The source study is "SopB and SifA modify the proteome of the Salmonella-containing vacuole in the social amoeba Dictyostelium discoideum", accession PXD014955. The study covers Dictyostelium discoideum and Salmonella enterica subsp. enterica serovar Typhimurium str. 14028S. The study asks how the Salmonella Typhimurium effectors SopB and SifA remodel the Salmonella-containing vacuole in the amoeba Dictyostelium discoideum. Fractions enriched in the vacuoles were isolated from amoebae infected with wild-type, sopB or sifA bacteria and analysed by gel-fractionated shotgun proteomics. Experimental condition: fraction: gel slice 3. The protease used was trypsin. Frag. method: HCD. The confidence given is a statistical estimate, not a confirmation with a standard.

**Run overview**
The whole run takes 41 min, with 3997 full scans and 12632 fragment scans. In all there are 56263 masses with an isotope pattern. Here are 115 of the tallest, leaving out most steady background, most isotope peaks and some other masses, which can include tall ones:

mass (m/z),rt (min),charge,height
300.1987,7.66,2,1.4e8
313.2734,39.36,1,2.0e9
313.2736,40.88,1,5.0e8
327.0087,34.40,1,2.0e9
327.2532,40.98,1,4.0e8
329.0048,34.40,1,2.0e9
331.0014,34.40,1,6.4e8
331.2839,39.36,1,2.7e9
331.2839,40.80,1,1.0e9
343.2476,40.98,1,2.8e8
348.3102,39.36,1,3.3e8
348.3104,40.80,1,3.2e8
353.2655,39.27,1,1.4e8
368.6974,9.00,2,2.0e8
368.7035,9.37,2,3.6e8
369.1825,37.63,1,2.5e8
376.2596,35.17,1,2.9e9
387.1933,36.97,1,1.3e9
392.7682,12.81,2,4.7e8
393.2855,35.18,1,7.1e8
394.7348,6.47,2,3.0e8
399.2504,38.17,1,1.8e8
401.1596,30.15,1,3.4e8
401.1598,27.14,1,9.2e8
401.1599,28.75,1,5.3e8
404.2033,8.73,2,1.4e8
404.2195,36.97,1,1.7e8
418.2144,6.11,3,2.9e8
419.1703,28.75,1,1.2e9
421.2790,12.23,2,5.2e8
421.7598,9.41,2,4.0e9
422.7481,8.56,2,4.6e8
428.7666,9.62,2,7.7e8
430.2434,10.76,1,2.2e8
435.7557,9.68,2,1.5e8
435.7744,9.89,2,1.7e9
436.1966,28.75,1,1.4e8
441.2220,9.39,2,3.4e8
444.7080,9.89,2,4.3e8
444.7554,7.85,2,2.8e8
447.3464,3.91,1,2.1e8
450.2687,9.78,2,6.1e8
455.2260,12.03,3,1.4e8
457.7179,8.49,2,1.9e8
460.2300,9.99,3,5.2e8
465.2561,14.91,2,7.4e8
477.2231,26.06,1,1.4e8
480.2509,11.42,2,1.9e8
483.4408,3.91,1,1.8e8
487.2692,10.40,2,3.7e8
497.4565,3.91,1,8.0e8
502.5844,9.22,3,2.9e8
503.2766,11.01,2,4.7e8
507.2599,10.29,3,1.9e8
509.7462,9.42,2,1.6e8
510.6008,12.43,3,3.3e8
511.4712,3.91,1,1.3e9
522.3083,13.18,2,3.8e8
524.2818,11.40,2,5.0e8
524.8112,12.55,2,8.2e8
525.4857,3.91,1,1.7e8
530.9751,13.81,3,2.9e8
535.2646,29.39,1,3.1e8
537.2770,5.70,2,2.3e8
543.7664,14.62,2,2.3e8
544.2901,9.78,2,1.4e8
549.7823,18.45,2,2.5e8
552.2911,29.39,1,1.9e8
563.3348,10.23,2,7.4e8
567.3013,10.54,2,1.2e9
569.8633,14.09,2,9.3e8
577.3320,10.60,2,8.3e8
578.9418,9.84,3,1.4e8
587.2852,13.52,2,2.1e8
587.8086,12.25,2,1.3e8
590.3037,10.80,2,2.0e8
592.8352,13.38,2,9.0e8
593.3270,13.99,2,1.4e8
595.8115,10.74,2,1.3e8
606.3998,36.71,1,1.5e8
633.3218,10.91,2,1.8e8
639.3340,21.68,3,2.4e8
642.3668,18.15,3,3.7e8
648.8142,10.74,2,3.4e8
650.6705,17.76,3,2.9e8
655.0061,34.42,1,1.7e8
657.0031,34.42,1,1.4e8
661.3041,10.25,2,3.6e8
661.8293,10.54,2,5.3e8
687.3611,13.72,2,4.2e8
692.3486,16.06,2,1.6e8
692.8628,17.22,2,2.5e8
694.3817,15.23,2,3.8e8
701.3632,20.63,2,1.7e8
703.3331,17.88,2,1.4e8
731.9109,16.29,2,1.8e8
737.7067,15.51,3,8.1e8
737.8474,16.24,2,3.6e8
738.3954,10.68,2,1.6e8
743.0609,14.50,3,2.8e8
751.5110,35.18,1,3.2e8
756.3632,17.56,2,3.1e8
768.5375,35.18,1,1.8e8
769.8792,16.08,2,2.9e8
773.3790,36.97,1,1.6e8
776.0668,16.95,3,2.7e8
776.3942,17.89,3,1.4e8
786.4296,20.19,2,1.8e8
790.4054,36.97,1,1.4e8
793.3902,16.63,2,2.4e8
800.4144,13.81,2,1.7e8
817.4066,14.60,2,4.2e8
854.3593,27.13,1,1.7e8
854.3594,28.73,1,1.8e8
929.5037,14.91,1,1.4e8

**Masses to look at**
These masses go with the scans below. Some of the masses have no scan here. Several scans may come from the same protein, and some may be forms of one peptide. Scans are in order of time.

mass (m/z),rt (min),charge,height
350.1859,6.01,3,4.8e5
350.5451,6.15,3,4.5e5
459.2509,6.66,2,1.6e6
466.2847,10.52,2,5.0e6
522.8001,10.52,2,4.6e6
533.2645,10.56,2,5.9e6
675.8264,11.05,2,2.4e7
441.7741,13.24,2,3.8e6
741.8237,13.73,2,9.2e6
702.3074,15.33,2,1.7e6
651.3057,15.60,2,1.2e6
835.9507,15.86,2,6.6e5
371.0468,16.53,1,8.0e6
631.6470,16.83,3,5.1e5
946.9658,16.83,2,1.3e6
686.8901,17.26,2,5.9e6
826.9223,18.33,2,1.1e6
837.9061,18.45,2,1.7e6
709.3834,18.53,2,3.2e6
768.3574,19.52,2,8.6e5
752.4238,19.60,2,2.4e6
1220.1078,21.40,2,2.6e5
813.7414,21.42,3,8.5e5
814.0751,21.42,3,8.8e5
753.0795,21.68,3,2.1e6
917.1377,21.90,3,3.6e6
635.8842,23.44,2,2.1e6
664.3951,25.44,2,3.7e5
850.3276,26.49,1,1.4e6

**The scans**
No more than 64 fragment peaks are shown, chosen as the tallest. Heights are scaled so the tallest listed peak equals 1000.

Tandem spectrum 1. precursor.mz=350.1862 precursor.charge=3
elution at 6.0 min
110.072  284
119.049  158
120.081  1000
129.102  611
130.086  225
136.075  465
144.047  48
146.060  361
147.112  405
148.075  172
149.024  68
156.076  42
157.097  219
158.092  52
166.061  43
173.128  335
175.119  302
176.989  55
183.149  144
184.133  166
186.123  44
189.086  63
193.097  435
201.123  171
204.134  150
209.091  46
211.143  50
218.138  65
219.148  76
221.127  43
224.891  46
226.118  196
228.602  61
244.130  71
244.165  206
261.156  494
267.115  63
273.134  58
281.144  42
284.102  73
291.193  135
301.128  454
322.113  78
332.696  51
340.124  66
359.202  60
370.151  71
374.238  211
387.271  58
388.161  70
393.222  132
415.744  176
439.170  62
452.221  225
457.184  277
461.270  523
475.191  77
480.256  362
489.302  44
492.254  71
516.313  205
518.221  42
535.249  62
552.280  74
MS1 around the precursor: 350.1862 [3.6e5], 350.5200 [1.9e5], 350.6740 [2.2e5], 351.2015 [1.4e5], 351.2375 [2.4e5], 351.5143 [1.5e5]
Suggested sequence: YHSSLSLNK 99%
From: S5 DRBM domain-containing protein (DDB_G0293090, Q54CA5)
What each peak is:
ion	m/z
y1-H2O	129.102
y4	461.270
y2	261.156
immonium Y	136.075
b2	301.128
y1	147.112
immonium H	110.072
b4-H2O	457.184
y1-NH3	130.086
y3	374.238
b4	475.191
b3-H2O	370.151
y2-NH3	244.130
b3	388.161
a2	273.134

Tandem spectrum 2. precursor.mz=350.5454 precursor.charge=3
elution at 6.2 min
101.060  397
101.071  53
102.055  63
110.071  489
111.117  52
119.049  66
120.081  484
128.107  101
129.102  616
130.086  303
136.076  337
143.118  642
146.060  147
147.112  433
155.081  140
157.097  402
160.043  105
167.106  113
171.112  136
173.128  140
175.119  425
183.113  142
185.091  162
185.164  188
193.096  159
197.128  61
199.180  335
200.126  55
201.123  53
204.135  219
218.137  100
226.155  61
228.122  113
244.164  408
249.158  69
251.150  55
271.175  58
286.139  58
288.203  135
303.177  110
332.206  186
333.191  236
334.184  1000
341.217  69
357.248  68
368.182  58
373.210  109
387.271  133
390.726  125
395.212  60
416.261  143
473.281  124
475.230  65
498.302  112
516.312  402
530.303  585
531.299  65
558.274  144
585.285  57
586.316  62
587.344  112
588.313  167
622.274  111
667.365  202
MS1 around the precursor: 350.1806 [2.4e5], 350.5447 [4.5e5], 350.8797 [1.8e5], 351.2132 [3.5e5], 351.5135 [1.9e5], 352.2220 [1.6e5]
Suggested sequence: AVVLHGGQIR 99%
From: P-type ATPase (ionA, Q76P11)
What each peak is:
ion	m/z
y6^2	334.184
a2	143.118
y5	530.303
immonium H	110.071
y1	175.119
y6	667.365
y3	416.261
b2	171.112
y2	288.203
y7^2	390.726
y4	473.281
y2-NH3	271.175
immonium Q	101.071

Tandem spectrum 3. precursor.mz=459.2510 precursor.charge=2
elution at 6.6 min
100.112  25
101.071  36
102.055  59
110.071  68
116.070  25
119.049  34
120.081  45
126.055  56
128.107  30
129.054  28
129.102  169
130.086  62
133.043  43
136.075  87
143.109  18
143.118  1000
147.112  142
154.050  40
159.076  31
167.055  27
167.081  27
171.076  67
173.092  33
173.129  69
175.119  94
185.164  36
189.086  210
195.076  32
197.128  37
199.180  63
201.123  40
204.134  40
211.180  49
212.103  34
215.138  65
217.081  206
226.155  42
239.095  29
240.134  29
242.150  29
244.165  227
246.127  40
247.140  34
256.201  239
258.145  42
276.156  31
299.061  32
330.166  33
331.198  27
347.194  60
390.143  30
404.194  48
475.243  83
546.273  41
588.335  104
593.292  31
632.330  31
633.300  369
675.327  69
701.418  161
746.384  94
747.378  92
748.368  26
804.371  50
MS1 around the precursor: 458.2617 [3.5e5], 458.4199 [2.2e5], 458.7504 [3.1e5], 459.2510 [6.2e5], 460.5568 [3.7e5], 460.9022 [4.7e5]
Suggested sequence: SELLQAEK 90%
From: S5 DRBM domain-containing protein (DDB_G0293090, Q54CA5)
What each peak is:
ion	m/z
a2	189.086
b2	217.081
y1-H2O	129.102
y6	701.418
y1	147.112
y5	588.335
y1-NH3	130.086
y3	347.194
immonium E	102.055
y2-H2O	258.145
immonium Q	101.071
b3	330.166
y2	276.156

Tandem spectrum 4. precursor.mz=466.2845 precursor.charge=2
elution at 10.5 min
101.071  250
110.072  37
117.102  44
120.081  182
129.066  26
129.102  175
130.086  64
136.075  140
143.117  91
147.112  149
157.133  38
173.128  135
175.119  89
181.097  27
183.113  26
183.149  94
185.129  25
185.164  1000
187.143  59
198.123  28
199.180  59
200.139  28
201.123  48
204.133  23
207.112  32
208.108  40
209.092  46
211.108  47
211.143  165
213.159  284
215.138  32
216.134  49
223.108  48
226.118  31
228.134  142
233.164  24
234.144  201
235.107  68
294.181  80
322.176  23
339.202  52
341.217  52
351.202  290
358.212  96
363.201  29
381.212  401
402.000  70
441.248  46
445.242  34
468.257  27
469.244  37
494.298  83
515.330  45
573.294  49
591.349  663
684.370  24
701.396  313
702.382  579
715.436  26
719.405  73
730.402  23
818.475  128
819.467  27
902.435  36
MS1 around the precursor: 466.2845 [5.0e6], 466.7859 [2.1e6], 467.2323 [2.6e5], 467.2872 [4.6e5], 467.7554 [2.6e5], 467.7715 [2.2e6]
Suggested sequence: IVQPIFSK 99%
From: Luminal-binding protein 2 (bip2, Q8T869)
What each peak is:
ion	m/z
a2	185.164
y5	591.349
y6-NH3	702.382
y3	381.212
y6-H2O	701.396
y6-H2O^2	351.202
b2	213.159
immonium Q	101.071
y2	234.144
immonium F	120.081
y1-H2O	129.102
PI internal	211.143
y1	147.112
VQ internal	228.134
y7	818.475
PIF internal	358.212
PI-CO internal	183.149
y4	494.298
y6	719.405
FS internal	235.107
y1-NH3	130.086
QPI internal	339.202
b3	341.217
y2-H2O	216.134
PIFS internal	445.242
FS-CO internal	207.112
QP internal	226.118
y3-H2O	363.201
VQ-CO internal	200.139
QP-CO internal	198.123

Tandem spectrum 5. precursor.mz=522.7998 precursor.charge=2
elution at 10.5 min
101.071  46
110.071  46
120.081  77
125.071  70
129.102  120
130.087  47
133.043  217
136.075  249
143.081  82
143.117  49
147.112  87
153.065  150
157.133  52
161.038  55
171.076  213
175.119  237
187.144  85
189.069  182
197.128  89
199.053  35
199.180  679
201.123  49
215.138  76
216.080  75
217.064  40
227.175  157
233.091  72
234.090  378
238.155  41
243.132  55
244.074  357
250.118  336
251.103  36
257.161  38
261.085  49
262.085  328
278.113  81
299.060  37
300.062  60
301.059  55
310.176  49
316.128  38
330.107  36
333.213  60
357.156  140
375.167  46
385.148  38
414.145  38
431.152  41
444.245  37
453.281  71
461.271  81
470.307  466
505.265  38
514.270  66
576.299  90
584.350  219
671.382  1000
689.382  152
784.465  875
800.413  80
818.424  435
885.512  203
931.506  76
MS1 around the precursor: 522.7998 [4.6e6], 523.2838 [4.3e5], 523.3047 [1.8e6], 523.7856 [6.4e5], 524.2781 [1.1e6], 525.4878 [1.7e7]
Suggested sequence: LIEIDQSVK 99%
From: Protein transport protein Sec61 subunit alpha (sec61a, Q54XK2)
What each peak is:
ion	m/z
a2	199.180
y7	818.424
b2	227.175
y6	689.382
y1-H2O	129.102
y5	576.299
y1	147.112
y4	461.271
y7-H2O	800.413
y8	931.506
y3	333.213
y1-NH3	130.087
immonium Q	101.071
y4-NH3	444.245

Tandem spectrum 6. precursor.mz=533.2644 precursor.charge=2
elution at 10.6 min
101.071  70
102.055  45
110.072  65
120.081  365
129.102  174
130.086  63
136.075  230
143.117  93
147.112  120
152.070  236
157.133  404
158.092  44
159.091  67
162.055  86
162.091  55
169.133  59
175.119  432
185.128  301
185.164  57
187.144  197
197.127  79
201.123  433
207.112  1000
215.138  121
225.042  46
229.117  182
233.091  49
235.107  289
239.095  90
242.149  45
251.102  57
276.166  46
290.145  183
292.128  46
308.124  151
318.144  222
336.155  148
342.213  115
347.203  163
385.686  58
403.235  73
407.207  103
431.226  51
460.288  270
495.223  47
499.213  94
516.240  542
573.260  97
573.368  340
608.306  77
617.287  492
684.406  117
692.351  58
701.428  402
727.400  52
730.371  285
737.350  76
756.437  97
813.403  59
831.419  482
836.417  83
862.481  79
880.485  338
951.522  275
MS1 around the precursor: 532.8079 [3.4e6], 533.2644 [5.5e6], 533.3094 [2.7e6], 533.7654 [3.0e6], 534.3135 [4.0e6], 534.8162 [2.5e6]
Suggested sequence: SFTLTPEDR 99%
From: S5 DRBM domain-containing protein (DDB_G0293090, Q54CA5)
What each peak is:
ion	m/z
a2	207.112
y4	516.240
y5	617.287
y7	831.419
y1	175.119
immonium F	120.081
b2	235.107
y6	730.371
b3-H2O	318.144
TL-CO internal	187.144
y2	290.145
b3	336.155
TL internal	215.138
y7-H2O^2	407.207
y4-NH3	499.213
TL-H2O internal	197.127
y7-H2O	813.403
b4-H2O	431.226
immonium E	102.055
y1-NH3	158.092

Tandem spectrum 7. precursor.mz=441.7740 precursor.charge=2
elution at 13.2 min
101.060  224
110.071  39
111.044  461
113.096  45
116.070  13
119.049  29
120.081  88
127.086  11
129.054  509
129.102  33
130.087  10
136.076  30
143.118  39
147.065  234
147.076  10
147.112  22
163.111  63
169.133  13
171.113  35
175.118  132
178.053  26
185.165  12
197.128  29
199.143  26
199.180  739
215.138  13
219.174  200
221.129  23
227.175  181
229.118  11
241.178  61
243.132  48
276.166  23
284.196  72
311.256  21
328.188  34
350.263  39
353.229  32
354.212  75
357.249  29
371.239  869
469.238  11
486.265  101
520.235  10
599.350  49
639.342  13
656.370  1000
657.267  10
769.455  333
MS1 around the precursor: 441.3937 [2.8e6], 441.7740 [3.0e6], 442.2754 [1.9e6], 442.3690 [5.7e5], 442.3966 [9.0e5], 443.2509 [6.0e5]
Suggested sequence: ILGLDPVR 99%
From: S5 DRBM domain-containing protein (DDB_G0293090, Q54CA5)
What each peak is:
ion	m/z
y6	656.370
y3	371.239
a2	199.180
y7	769.455
b2	227.175
y1	175.118
y4	486.265
y3-NH3	354.212
b3	284.196
y5	599.350
LG-CO internal	143.118
LG internal	171.113
y3-H2O	353.229
PV internal	197.128
PV-CO internal	169.133
y6-NH3	639.342
y4-NH3	469.238
LD internal	229.118

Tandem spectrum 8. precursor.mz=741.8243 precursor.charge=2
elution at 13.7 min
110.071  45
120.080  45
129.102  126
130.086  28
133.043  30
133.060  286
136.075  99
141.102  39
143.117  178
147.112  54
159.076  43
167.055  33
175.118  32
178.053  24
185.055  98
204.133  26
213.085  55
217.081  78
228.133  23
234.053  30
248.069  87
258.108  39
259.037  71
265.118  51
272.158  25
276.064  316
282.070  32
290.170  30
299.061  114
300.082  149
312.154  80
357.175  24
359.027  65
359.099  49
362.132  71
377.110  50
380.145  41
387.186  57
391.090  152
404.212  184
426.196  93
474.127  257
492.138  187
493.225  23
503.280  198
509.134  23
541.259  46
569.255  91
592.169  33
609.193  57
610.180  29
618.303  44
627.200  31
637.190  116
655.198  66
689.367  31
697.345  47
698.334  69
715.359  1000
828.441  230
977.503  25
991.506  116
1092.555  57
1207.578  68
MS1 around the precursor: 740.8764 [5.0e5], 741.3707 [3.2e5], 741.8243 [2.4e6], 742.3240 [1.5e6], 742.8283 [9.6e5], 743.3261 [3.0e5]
Suggested sequence: no peptide assigned

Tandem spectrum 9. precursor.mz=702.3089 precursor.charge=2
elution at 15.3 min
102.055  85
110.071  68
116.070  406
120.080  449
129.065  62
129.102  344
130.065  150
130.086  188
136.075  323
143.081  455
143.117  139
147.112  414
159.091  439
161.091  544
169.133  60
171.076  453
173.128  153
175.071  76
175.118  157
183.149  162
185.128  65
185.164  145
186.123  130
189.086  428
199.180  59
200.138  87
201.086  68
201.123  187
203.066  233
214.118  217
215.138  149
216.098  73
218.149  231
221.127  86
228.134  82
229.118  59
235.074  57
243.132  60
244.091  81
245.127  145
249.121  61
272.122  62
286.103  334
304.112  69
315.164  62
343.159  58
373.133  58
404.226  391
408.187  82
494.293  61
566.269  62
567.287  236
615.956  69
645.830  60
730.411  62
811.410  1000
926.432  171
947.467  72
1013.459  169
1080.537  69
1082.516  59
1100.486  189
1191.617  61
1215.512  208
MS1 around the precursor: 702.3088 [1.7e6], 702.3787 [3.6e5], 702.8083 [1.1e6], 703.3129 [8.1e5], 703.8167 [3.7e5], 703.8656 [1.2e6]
Suggested sequence: STDSSDPFYWAK 99%
From: Protein transport protein Sec61 subunit alpha (sec61a, Q54XK2)
What each peak is:
ion	m/z
y6	811.410
a2	161.091
b2-H2O	171.076
immonium F	120.080
immonium W	159.091
b2	189.086
y1	147.112
y3	404.226
y1-H2O	129.102
b3-H2O	286.103
immonium Y	136.075
y4	567.287
DS internal	203.066
y2	218.149
y10	1215.512
y9	1100.486
y1-NH3	130.086
y2-NH3	201.123
y7	926.432
y8	1013.459
PF internal	245.127
y2-H2O	200.138
PFY internal	408.187
SS internal	175.071
b3	304.112
b4-H2O	373.133

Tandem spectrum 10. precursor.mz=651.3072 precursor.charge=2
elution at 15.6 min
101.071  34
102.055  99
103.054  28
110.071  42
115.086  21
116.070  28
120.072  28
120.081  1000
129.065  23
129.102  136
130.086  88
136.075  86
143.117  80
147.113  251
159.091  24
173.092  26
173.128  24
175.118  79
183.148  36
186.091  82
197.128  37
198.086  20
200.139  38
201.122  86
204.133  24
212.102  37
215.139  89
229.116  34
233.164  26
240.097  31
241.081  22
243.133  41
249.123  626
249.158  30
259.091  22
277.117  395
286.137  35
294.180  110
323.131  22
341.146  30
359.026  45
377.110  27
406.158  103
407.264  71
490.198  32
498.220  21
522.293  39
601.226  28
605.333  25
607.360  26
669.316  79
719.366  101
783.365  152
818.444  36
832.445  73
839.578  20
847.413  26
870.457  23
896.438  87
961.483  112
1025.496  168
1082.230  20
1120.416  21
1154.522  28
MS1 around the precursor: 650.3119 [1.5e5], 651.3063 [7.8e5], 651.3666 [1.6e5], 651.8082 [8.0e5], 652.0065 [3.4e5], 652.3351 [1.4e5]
Suggested sequence: FEELNM(ox)DLFK 99%
From: Luminal-binding protein 2 (bip2, Q8T869)
What each peak is:
ion	m/z
immonium F	120.081
a2	249.123
b2	277.117
y1	147.113
y8	1025.496
y6	783.365
y1-H2O	129.102
y2	294.180
b3	406.158
y6-CH4SO	719.366
immonium E	102.055
EL-CO internal	215.139
y1-NH3	130.086
y7	896.438
DL-CO internal	201.122
y5	669.316
y3	407.264
EL internal	243.133
y4	522.293
DL internal	229.116
LNM(ox)D internal	490.198
y9	1154.522
NM(ox)D internal	377.110
EE-H2O internal	241.081
EE internal	259.091

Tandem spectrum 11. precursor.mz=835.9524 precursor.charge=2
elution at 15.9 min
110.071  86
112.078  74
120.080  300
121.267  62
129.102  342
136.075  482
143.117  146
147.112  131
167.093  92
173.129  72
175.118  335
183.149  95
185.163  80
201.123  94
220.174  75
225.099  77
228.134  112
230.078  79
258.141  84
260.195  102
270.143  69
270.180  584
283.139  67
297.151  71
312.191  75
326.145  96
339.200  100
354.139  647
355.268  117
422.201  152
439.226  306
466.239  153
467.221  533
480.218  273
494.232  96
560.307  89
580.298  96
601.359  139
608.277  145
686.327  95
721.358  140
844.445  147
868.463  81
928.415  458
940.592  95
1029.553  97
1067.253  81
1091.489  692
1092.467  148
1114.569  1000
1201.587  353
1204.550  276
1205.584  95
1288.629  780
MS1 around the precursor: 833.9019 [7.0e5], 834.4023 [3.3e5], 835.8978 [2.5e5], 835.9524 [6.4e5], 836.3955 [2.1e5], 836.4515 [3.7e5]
Suggested sequence: VGIISSPTAEDIALER 90%
From: P-type ATPase (ionA, Q76P11)
What each peak is:
ion	m/z
y10	1114.569
y12	1288.629
b3	270.180
a2	129.102
y1	175.118
y5	601.359
PTA internal	270.143

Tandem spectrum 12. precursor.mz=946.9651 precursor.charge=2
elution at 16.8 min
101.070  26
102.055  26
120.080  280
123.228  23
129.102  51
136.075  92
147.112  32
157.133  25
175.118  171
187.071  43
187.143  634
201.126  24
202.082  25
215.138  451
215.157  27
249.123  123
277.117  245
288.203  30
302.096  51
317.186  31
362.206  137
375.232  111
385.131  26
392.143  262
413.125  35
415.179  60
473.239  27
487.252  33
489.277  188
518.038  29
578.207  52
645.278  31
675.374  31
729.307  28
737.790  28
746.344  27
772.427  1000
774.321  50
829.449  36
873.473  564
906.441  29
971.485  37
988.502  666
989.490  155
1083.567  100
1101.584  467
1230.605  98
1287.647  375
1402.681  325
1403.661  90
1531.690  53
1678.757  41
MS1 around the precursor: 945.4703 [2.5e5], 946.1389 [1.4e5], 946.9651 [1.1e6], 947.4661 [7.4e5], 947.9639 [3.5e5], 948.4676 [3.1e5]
Suggested sequence: TIFEDGELDTPSVNSIR 99%
From: S5 DRBM domain-containing protein (DDB_G0293090, Q54CA5)
What each peak is:
ion	m/z
y7	772.427
y9	988.502
a2	187.143
y8	873.473
y10	1101.584
b2	215.138
y12	1287.647
y13	1402.681
immonium F	120.080
FED internal	392.143
FE internal	277.117
y4	489.277
y1	175.118
b3	362.206
FE-CO internal	249.123
y3	375.232
y10-H2O	1083.567
DGEL internal	415.179
EDG internal	302.096
b7-H2O	774.321
GE internal	187.071
b6-H2O	645.278
y6	675.374
y2	288.203
b4-H2O	473.239
immonium E	102.055
NS internal	202.082

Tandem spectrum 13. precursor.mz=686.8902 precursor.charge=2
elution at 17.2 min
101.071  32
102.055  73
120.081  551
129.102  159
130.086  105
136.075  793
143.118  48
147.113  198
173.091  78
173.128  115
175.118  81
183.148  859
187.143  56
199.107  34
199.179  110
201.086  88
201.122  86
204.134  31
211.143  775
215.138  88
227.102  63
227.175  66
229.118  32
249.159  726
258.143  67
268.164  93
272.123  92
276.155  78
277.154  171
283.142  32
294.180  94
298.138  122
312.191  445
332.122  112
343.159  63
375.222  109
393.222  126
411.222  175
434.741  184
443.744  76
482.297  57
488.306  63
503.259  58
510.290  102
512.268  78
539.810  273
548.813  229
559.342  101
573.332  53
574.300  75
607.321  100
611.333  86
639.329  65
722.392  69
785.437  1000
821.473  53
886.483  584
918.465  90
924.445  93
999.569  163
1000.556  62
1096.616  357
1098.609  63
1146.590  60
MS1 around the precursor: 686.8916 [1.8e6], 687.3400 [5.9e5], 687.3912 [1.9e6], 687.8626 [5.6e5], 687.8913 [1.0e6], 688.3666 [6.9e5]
Suggested sequence: YLPLTPEALVEK 99%
From: S5 DRBM domain-containing protein (DDB_G0293090, Q54CA5)
What each peak is:
ion	m/z
y7	785.437
LP-CO internal	183.148
immonium Y	136.075
LP internal	211.143
a2	249.159
y8	886.483
PLT internal	312.191
y10	1096.616
y10-H2O^2	539.810
y10^2	548.813
y1	147.113
y8-H2O^2	434.741
PEAL internal	411.222
b2	277.154
y9	999.569
y1-H2O	129.102
y7^2	393.222
PEA internal	298.138
y3	375.222
y1-NH3	130.086
PEALV internal	510.290
y5	559.342
PLT-H2O internal	294.180
LT internal	215.138
EA internal	201.086
VE-CO internal	201.122
y2	276.155
EA-CO internal	173.091
y8^2	443.744
immonium E	102.055
y2-H2O	258.143
PEALVE internal	639.329
PE internal	227.102
y4	488.306
LT-CO internal	187.143
TP internal	199.107
VE internal	229.118

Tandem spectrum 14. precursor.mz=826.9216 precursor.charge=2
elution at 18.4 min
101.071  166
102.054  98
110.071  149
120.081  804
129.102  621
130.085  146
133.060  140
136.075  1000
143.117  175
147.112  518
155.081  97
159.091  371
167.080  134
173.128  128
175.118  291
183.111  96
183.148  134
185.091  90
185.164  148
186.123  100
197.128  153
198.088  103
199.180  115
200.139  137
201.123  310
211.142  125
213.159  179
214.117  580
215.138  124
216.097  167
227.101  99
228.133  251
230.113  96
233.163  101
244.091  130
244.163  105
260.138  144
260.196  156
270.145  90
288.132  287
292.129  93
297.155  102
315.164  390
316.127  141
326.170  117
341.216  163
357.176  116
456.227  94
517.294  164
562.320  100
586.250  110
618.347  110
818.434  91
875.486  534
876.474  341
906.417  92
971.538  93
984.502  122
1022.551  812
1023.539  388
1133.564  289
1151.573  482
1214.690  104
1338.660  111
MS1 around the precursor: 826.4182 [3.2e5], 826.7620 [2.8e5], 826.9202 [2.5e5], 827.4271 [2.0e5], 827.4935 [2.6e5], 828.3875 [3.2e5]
Suggested sequence: VNTWEFGSLTEQLK with an M+1 precursor 99%
From: S5 DRBM domain-containing protein (DDB_G0293090, Q54CA5)
What each peak is:
ion	m/z
y9	1022.551
immonium F	120.081
y1-H2O	129.102
b2	214.117
y8	875.486
y1	147.112
y10	1151.573
b3	315.164
immonium W	159.091
y10-H2O	1133.564
immonium Q	101.071
y4	517.294
y2	260.196
y1-NH3	130.085
y5	618.347
b3-H2O	297.155
a2	186.123
immonium E	102.054
FGS internal	292.129

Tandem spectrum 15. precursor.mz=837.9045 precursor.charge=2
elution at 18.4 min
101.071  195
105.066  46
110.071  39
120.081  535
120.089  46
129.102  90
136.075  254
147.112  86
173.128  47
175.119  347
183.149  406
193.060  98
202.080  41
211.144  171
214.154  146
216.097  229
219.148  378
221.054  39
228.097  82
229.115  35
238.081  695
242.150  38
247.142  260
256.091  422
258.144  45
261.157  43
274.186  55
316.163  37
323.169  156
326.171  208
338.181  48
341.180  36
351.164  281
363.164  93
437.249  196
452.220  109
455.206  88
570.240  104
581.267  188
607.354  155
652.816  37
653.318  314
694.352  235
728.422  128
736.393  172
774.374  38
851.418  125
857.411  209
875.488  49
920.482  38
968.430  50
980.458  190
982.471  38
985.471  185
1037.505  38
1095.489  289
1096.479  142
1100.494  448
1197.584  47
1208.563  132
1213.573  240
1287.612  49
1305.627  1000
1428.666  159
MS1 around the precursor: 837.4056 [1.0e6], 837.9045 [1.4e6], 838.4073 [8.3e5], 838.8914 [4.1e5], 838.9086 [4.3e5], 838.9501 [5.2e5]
Suggested sequence: VFSQLDQYLENYR 90%
From: S5 DRBM domain-containing protein (DDB_G0293090, Q54CA5)
What each peak is:
ion	m/z
immonium F	120.081
y8	1100.494
a2	219.148
y1	175.119
b2	247.142
immonium Y	136.075
y9	1213.573
y5	694.352
y6	857.411
immonium Q	101.071
y4	581.267
y7	985.471
y11	1428.666
y3	452.220
FSQ internal	363.164
y7-NH3	968.430
y2	338.181
b3-H2O	316.163

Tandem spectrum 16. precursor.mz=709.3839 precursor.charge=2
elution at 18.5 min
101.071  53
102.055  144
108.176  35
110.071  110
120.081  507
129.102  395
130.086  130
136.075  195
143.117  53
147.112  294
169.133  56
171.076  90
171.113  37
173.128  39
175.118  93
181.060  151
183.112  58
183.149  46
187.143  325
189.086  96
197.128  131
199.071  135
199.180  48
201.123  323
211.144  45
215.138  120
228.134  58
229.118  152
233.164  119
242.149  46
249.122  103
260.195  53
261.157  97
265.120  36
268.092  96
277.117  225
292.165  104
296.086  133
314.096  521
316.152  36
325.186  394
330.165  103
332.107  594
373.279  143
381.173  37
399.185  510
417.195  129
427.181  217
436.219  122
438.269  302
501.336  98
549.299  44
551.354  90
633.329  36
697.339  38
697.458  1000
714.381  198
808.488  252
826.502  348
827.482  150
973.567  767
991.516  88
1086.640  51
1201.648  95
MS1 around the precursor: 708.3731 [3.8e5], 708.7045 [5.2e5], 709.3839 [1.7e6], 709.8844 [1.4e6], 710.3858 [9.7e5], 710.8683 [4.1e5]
Suggested sequence: ESDIFEPVQLIK 99%
From: S5 DRBM domain-containing protein (DDB_G0293090, Q54CA5)
What each peak is:
ion	m/z
y6	697.458
y8	973.567
b3	332.107
b3-H2O	314.096
immonium F	120.081
y1-H2O	129.102
PVQ internal	325.186
y7	826.502
DI-CO internal	201.123
PVQL internal	438.269
y1	147.112
y7-H2O	808.488
FE internal	277.117
b4-H2O	427.181
DI internal	229.118
a1	102.055
y3	373.279
b2-H2O	199.071
PV internal	197.128
y1-NH3	130.086
IF-CO internal	233.164
FE-CO internal	249.122
y4	501.336
IF internal	261.157
a2	189.086
PVQLI internal	551.354
VQ internal	228.134
PV-CO internal	169.133
immonium Q	101.071
y2	260.195
y9	1086.640
QL internal	242.149

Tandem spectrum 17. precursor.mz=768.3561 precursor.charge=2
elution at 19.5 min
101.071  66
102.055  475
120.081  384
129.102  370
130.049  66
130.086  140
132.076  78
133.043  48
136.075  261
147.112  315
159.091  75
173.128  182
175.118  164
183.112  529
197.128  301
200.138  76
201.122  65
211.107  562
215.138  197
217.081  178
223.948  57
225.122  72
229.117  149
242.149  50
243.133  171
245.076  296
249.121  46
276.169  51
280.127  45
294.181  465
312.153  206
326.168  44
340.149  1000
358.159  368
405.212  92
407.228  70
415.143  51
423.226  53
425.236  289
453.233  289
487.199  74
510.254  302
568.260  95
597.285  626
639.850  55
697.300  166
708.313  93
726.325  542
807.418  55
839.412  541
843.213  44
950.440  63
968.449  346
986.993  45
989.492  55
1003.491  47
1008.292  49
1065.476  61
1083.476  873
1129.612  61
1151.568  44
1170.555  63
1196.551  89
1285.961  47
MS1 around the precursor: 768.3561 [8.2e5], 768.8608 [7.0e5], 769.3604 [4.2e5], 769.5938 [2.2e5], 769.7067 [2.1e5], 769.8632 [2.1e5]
Suggested sequence: (pyro)-QVEIDELESSEFK 99%
From: S5 DRBM domain-containing protein (DDB_G0293090, Q54CA5)
What each peak is:
ion	m/z
b3	340.149
y9	1083.476
y5	597.285
b2	211.107
y6	726.325
y7	839.412
a2	183.112
immonium E	102.055
y2	294.181
immonium F	120.081
y1-H2O	129.102
EID internal	358.159
y8	968.449
y1	147.112
y4	510.254
DE internal	245.076
b4	453.233
a4	425.236
a3	312.153
EI-CO internal	215.138
ES internal	217.081
EI internal	243.133
b6	697.300
VE internal	229.117
y1-NH3	130.086
b5	568.260
y6-H2O	708.313
y3-H2O	405.212
EIDE internal	487.199
EI-H2O internal	225.122
immonium Q	101.071
VE-CO internal	201.122
y8-H2O	950.440
y9-H2O	1065.476
y3	423.226
y2-H2O	276.169

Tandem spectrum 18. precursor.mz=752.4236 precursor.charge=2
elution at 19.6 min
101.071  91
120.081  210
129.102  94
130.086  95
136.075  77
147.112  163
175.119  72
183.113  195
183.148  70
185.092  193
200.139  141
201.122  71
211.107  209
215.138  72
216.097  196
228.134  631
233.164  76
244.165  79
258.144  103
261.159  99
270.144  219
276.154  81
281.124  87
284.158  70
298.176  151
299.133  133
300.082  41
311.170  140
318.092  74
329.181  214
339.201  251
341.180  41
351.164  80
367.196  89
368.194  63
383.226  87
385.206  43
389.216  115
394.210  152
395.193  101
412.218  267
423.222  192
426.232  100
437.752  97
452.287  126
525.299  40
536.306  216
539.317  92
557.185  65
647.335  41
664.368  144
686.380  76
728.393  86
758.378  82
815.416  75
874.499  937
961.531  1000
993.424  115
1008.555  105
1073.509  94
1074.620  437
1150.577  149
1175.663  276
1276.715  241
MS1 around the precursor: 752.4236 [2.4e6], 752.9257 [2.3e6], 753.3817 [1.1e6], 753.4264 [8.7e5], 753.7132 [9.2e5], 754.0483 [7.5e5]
Suggested sequence: LNTTLSPLQLFEK 99%
From: S5 DRBM domain-containing protein (DDB_G0293090, Q54CA5)
What each peak is:
ion	m/z
y8	961.531
y7	874.499
b2	228.134
y9	1074.620
y10	1175.663
b4-H2O	412.218
PLQ internal	339.201
y11	1276.715
y4	536.306
b3	329.181
immonium F	120.081
b2-NH3	211.107
NT internal	216.097
LS-H2O internal	183.113
SP internal	185.092
y3	423.222
y1	147.112
LSP internal	298.176
y5	664.368
a2	200.139
b3-H2O	311.170
PLQL internal	452.287
QLF internal	389.216
y2-H2O	258.144
SPLQ internal	426.232
LF internal	261.159
y7^2	437.752
y1-NH3	130.086
y1-H2O	129.102
immonium Q	101.071
PLQLFE internal	728.393
y2	276.154
LF-CO internal	233.164
TL internal	215.138
LS internal	201.122
y5-NH3	647.335
b5-H2O	525.299

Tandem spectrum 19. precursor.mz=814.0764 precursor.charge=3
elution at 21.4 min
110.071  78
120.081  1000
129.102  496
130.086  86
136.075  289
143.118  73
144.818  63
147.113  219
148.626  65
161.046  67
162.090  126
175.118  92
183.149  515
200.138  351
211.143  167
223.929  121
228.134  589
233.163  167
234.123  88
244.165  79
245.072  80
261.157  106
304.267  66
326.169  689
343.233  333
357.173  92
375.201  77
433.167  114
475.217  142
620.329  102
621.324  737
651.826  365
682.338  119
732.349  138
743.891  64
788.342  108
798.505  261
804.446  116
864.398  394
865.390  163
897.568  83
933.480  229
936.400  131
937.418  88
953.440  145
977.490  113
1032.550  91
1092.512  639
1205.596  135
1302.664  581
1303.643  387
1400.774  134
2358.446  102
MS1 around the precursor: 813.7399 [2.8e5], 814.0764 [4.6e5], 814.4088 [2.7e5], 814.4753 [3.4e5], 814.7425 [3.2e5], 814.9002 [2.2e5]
Suggested sequence: FLNTNDTFIAPLDINEPTFEK with an M+1 precursor 99%
From: S5 DRBM domain-containing protein (DDB_G0293090, Q54CA5)
What each peak is:
ion	m/z
immonium F	120.081
y5	621.324
PLD internal	326.169
y9	1092.512
LN internal	228.134
y11	1302.664
PL-CO internal	183.149
y1-H2O	129.102
y7	864.398
y11^2	651.826
LN-CO internal	200.138
y1	147.113
PL internal	211.143
a2	233.163
b8	953.440
EPTF internal	475.217
y6-H2O	732.349
y10	1205.596
b8-NH3	936.400
PLDINE internal	682.338
y8	977.490
b7-H2O	788.342
b2	261.157
INE internal	357.173
y1-NH3	130.086
b3	375.201
y13^2	743.891

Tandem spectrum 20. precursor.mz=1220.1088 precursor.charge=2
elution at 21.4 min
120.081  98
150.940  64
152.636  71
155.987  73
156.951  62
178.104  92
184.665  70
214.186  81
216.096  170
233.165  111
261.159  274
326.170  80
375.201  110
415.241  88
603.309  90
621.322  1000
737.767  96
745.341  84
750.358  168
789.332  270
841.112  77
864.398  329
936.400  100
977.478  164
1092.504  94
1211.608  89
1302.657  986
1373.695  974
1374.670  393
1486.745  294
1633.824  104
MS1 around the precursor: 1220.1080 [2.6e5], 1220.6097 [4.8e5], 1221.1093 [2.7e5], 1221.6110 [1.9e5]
Suggested sequence: FLNTNDTFIAPLDINEPTFEK 99%
From: S5 DRBM domain-containing protein (DDB_G0293090, Q54CA5)
What each peak is:
ion	m/z
y5	621.322
y11	1302.657
y12	1373.695
y7	864.398
b2	261.159
b7-NH3	789.332
NT internal	216.096
y6	750.358
y8	977.478
a2	233.165
b3	375.201
y14	1633.824
b8-NH3	936.400
immonium F	120.081
y9	1092.504
y10^2	603.309
prec-NH3^2	1211.608
PLD internal	326.170

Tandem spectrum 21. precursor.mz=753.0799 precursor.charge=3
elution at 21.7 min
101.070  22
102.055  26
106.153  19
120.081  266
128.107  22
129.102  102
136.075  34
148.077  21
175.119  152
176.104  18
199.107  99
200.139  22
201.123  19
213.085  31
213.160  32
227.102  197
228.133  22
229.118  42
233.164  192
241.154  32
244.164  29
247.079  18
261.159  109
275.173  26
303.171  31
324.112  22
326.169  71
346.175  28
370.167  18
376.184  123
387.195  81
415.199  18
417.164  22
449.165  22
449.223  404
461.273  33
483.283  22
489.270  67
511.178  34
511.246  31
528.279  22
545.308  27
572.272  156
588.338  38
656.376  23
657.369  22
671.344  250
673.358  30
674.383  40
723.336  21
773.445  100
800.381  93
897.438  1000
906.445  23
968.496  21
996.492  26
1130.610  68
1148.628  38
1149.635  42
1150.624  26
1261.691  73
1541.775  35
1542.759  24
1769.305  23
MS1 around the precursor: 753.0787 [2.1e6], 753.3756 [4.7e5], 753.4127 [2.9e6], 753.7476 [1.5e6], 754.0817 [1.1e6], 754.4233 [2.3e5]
Suggested sequence: FLDIVKPFTSLVPEVGQPDR 99%
From: Protein transport protein Sec61 subunit alpha (sec61a, Q54XK2)
What each peak is:
ion	m/z
y8	897.438
y8^2	449.223
immonium F	120.081
y6	671.344
PE internal	227.102
a2	233.164
y5	572.272
y1	175.119
b3	376.184
b2	261.159
PE-CO internal	199.107
y7	800.381
y3	387.195
b11	1261.691
VPE internal	326.169
b10-H2O	1130.610
b4	489.270
b10 isotope	1149.635
LD internal	229.118
b5	588.338
b10	1148.628
y14	1541.775
a4	461.273
IV internal	213.160
PEVGQ internal	511.246
PD internal	213.085
PFT internal	346.175
y9	996.492
immonium E	102.055
immonium Q	101.070
SL internal	201.123
y3-NH3	370.167

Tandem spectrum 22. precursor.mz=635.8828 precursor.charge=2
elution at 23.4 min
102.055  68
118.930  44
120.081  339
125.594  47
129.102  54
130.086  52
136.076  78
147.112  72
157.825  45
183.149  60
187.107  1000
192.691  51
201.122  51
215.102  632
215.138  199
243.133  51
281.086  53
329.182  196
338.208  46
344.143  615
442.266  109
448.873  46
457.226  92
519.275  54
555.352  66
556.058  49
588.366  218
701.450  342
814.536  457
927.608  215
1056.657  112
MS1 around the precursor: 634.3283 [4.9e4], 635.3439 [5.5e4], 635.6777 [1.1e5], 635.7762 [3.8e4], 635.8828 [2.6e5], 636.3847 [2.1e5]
Suggested sequence: DVEILLTNLLK 99%
From: S5 DRBM domain-containing protein (DDB_G0293090, Q54CA5)
What each peak is:
ion	m/z
a2	187.107
b2	215.102
b3	344.143
y7	814.536
y6	701.450
y5	588.366
y8	927.608
LT internal	215.138
y9	1056.657
LLTN internal	442.266
b4	457.226
y1	147.112
immonium E	102.055
y1-H2O	129.102
y1-NH3	130.086
EI internal	243.133

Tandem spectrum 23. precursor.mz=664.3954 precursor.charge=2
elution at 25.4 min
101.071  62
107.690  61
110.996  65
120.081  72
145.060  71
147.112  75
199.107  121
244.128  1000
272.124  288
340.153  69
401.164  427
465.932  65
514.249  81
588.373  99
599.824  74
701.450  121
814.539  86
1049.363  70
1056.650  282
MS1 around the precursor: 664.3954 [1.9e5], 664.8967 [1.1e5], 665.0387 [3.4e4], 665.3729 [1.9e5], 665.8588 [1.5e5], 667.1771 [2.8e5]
Compared with scan 22, the neutral mass is about 57.03 Da heavier. Recurring here: scan 22's y1, y5, y6, y7 and y9. Shifted by that mass: that scan's b2 to 272.124, b3 to 401.164, b4 to 514.249.
Suggested sequence: (cam)-DVEILLTNLLK 55% / D(cam)VEILLTNLLK 20% / another sequence or form 25%
The site of the modification is ambiguous.
From: S5 DRBM domain-containing protein (DDB_G0293090, Q54CA5), if the peptide is right
What each peak is for the first candidate:
ion	m/z
a2	244.128
b3	401.164
b2	272.124
y9	1056.650
y6	701.450
y5	588.373
y7	814.539
b4	514.249
y1	147.112
a1	145.060

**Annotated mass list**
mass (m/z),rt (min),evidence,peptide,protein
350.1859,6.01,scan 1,YHSSLSLNK,S5 DRBM domain-containing protein (Q54CA5)
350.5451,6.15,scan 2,AVVLHGGQIR,ionA
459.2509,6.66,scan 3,SELLQAEK,S5 DRBM domain-containing protein (Q54CA5)
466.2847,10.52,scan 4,IVQPIFSK,bip2
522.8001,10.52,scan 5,LIEIDQSVK,sec61a
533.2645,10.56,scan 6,SFTLTPEDR,S5 DRBM domain-containing protein (Q54CA5)
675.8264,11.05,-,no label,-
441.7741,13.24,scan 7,ILGLDPVR,S5 DRBM domain-containing protein (Q54CA5)
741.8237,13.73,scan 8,no label,-
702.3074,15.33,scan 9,STDSSDPFYWAK,sec61a
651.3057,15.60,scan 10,FEELNM(ox)DLFK,bip2
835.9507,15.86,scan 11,VGIISSPTAEDIALER,ionA
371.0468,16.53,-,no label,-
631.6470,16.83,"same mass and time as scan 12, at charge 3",TIFEDGELDTPSVNSIR,S5 DRBM domain-containing protein (Q54CA5)
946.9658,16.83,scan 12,TIFEDGELDTPSVNSIR,S5 DRBM domain-containing protein (Q54CA5)
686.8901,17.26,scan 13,YLPLTPEALVEK,S5 DRBM domain-containing protein (Q54CA5)
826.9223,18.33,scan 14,VNTWEFGSLTEQLK with an M+1 precursor,S5 DRBM domain-containing protein (Q54CA5)
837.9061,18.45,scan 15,VFSQLDQYLENYR,S5 DRBM domain-containing protein (Q54CA5)
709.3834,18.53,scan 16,ESDIFEPVQLIK,S5 DRBM domain-containing protein (Q54CA5)
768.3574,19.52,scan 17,(pyro)-QVEIDELESSEFK,S5 DRBM domain-containing protein (Q54CA5)
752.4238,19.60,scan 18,LNTTLSPLQLFEK,S5 DRBM domain-containing protein (Q54CA5)
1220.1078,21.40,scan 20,FLNTNDTFIAPLDINEPTFEK,S5 DRBM domain-containing protein (Q54CA5)
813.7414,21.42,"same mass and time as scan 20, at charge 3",FLNTNDTFIAPLDINEPTFEK,S5 DRBM domain-containing protein (Q54CA5)
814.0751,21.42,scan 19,FLNTNDTFIAPLDINEPTFEK with an M+1 precursor,S5 DRBM domain-containing protein (Q54CA5)
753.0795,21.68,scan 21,FLDIVKPFTSLVPEVGQPDR,sec61a
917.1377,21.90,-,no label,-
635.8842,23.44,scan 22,DVEILLTNLLK,S5 DRBM domain-containing protein (Q54CA5)
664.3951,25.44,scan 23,(cam)-DVEILLTNLLK (uncertain),"S5 DRBM domain-containing protein (Q54CA5), if the peptide is right"
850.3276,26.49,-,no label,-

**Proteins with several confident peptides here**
- Scans 1, 3, 6, 7, 12, 13, 14, 15, 16, 17, 18, 19, 20 and 22: 13 peptides of S5 DRBM domain-containing protein (DDB_G0293090, Q54CA5). These scans cover residues 235-247, 324-334, 355-363, 519-531, 563-575, 679-692, 725-736, 791-819, 853-873, 990-997, 1156-1164 and 1262-1269 of its 2007 residues. Scan 23 may belong here too.
- Scans 2 and 11: 2 peptides of P-type ATPase (ionA, Q76P11). These scans cover residues 847-862 and 876-885 of its 1232 residues.
- Scans 4 and 10: 2 peptides of Luminal-binding protein 2 (bip2, Q8T869). These scans cover residues 330-339 and 629-636 of its 658 residues.
- Scans 5, 9 and 21: 3 peptides of Protein transport protein Sec61 subunit alpha (sec61a, Q54XK2). These scans cover residues 5-24, 55-66 and 99-107 of its 475 residues.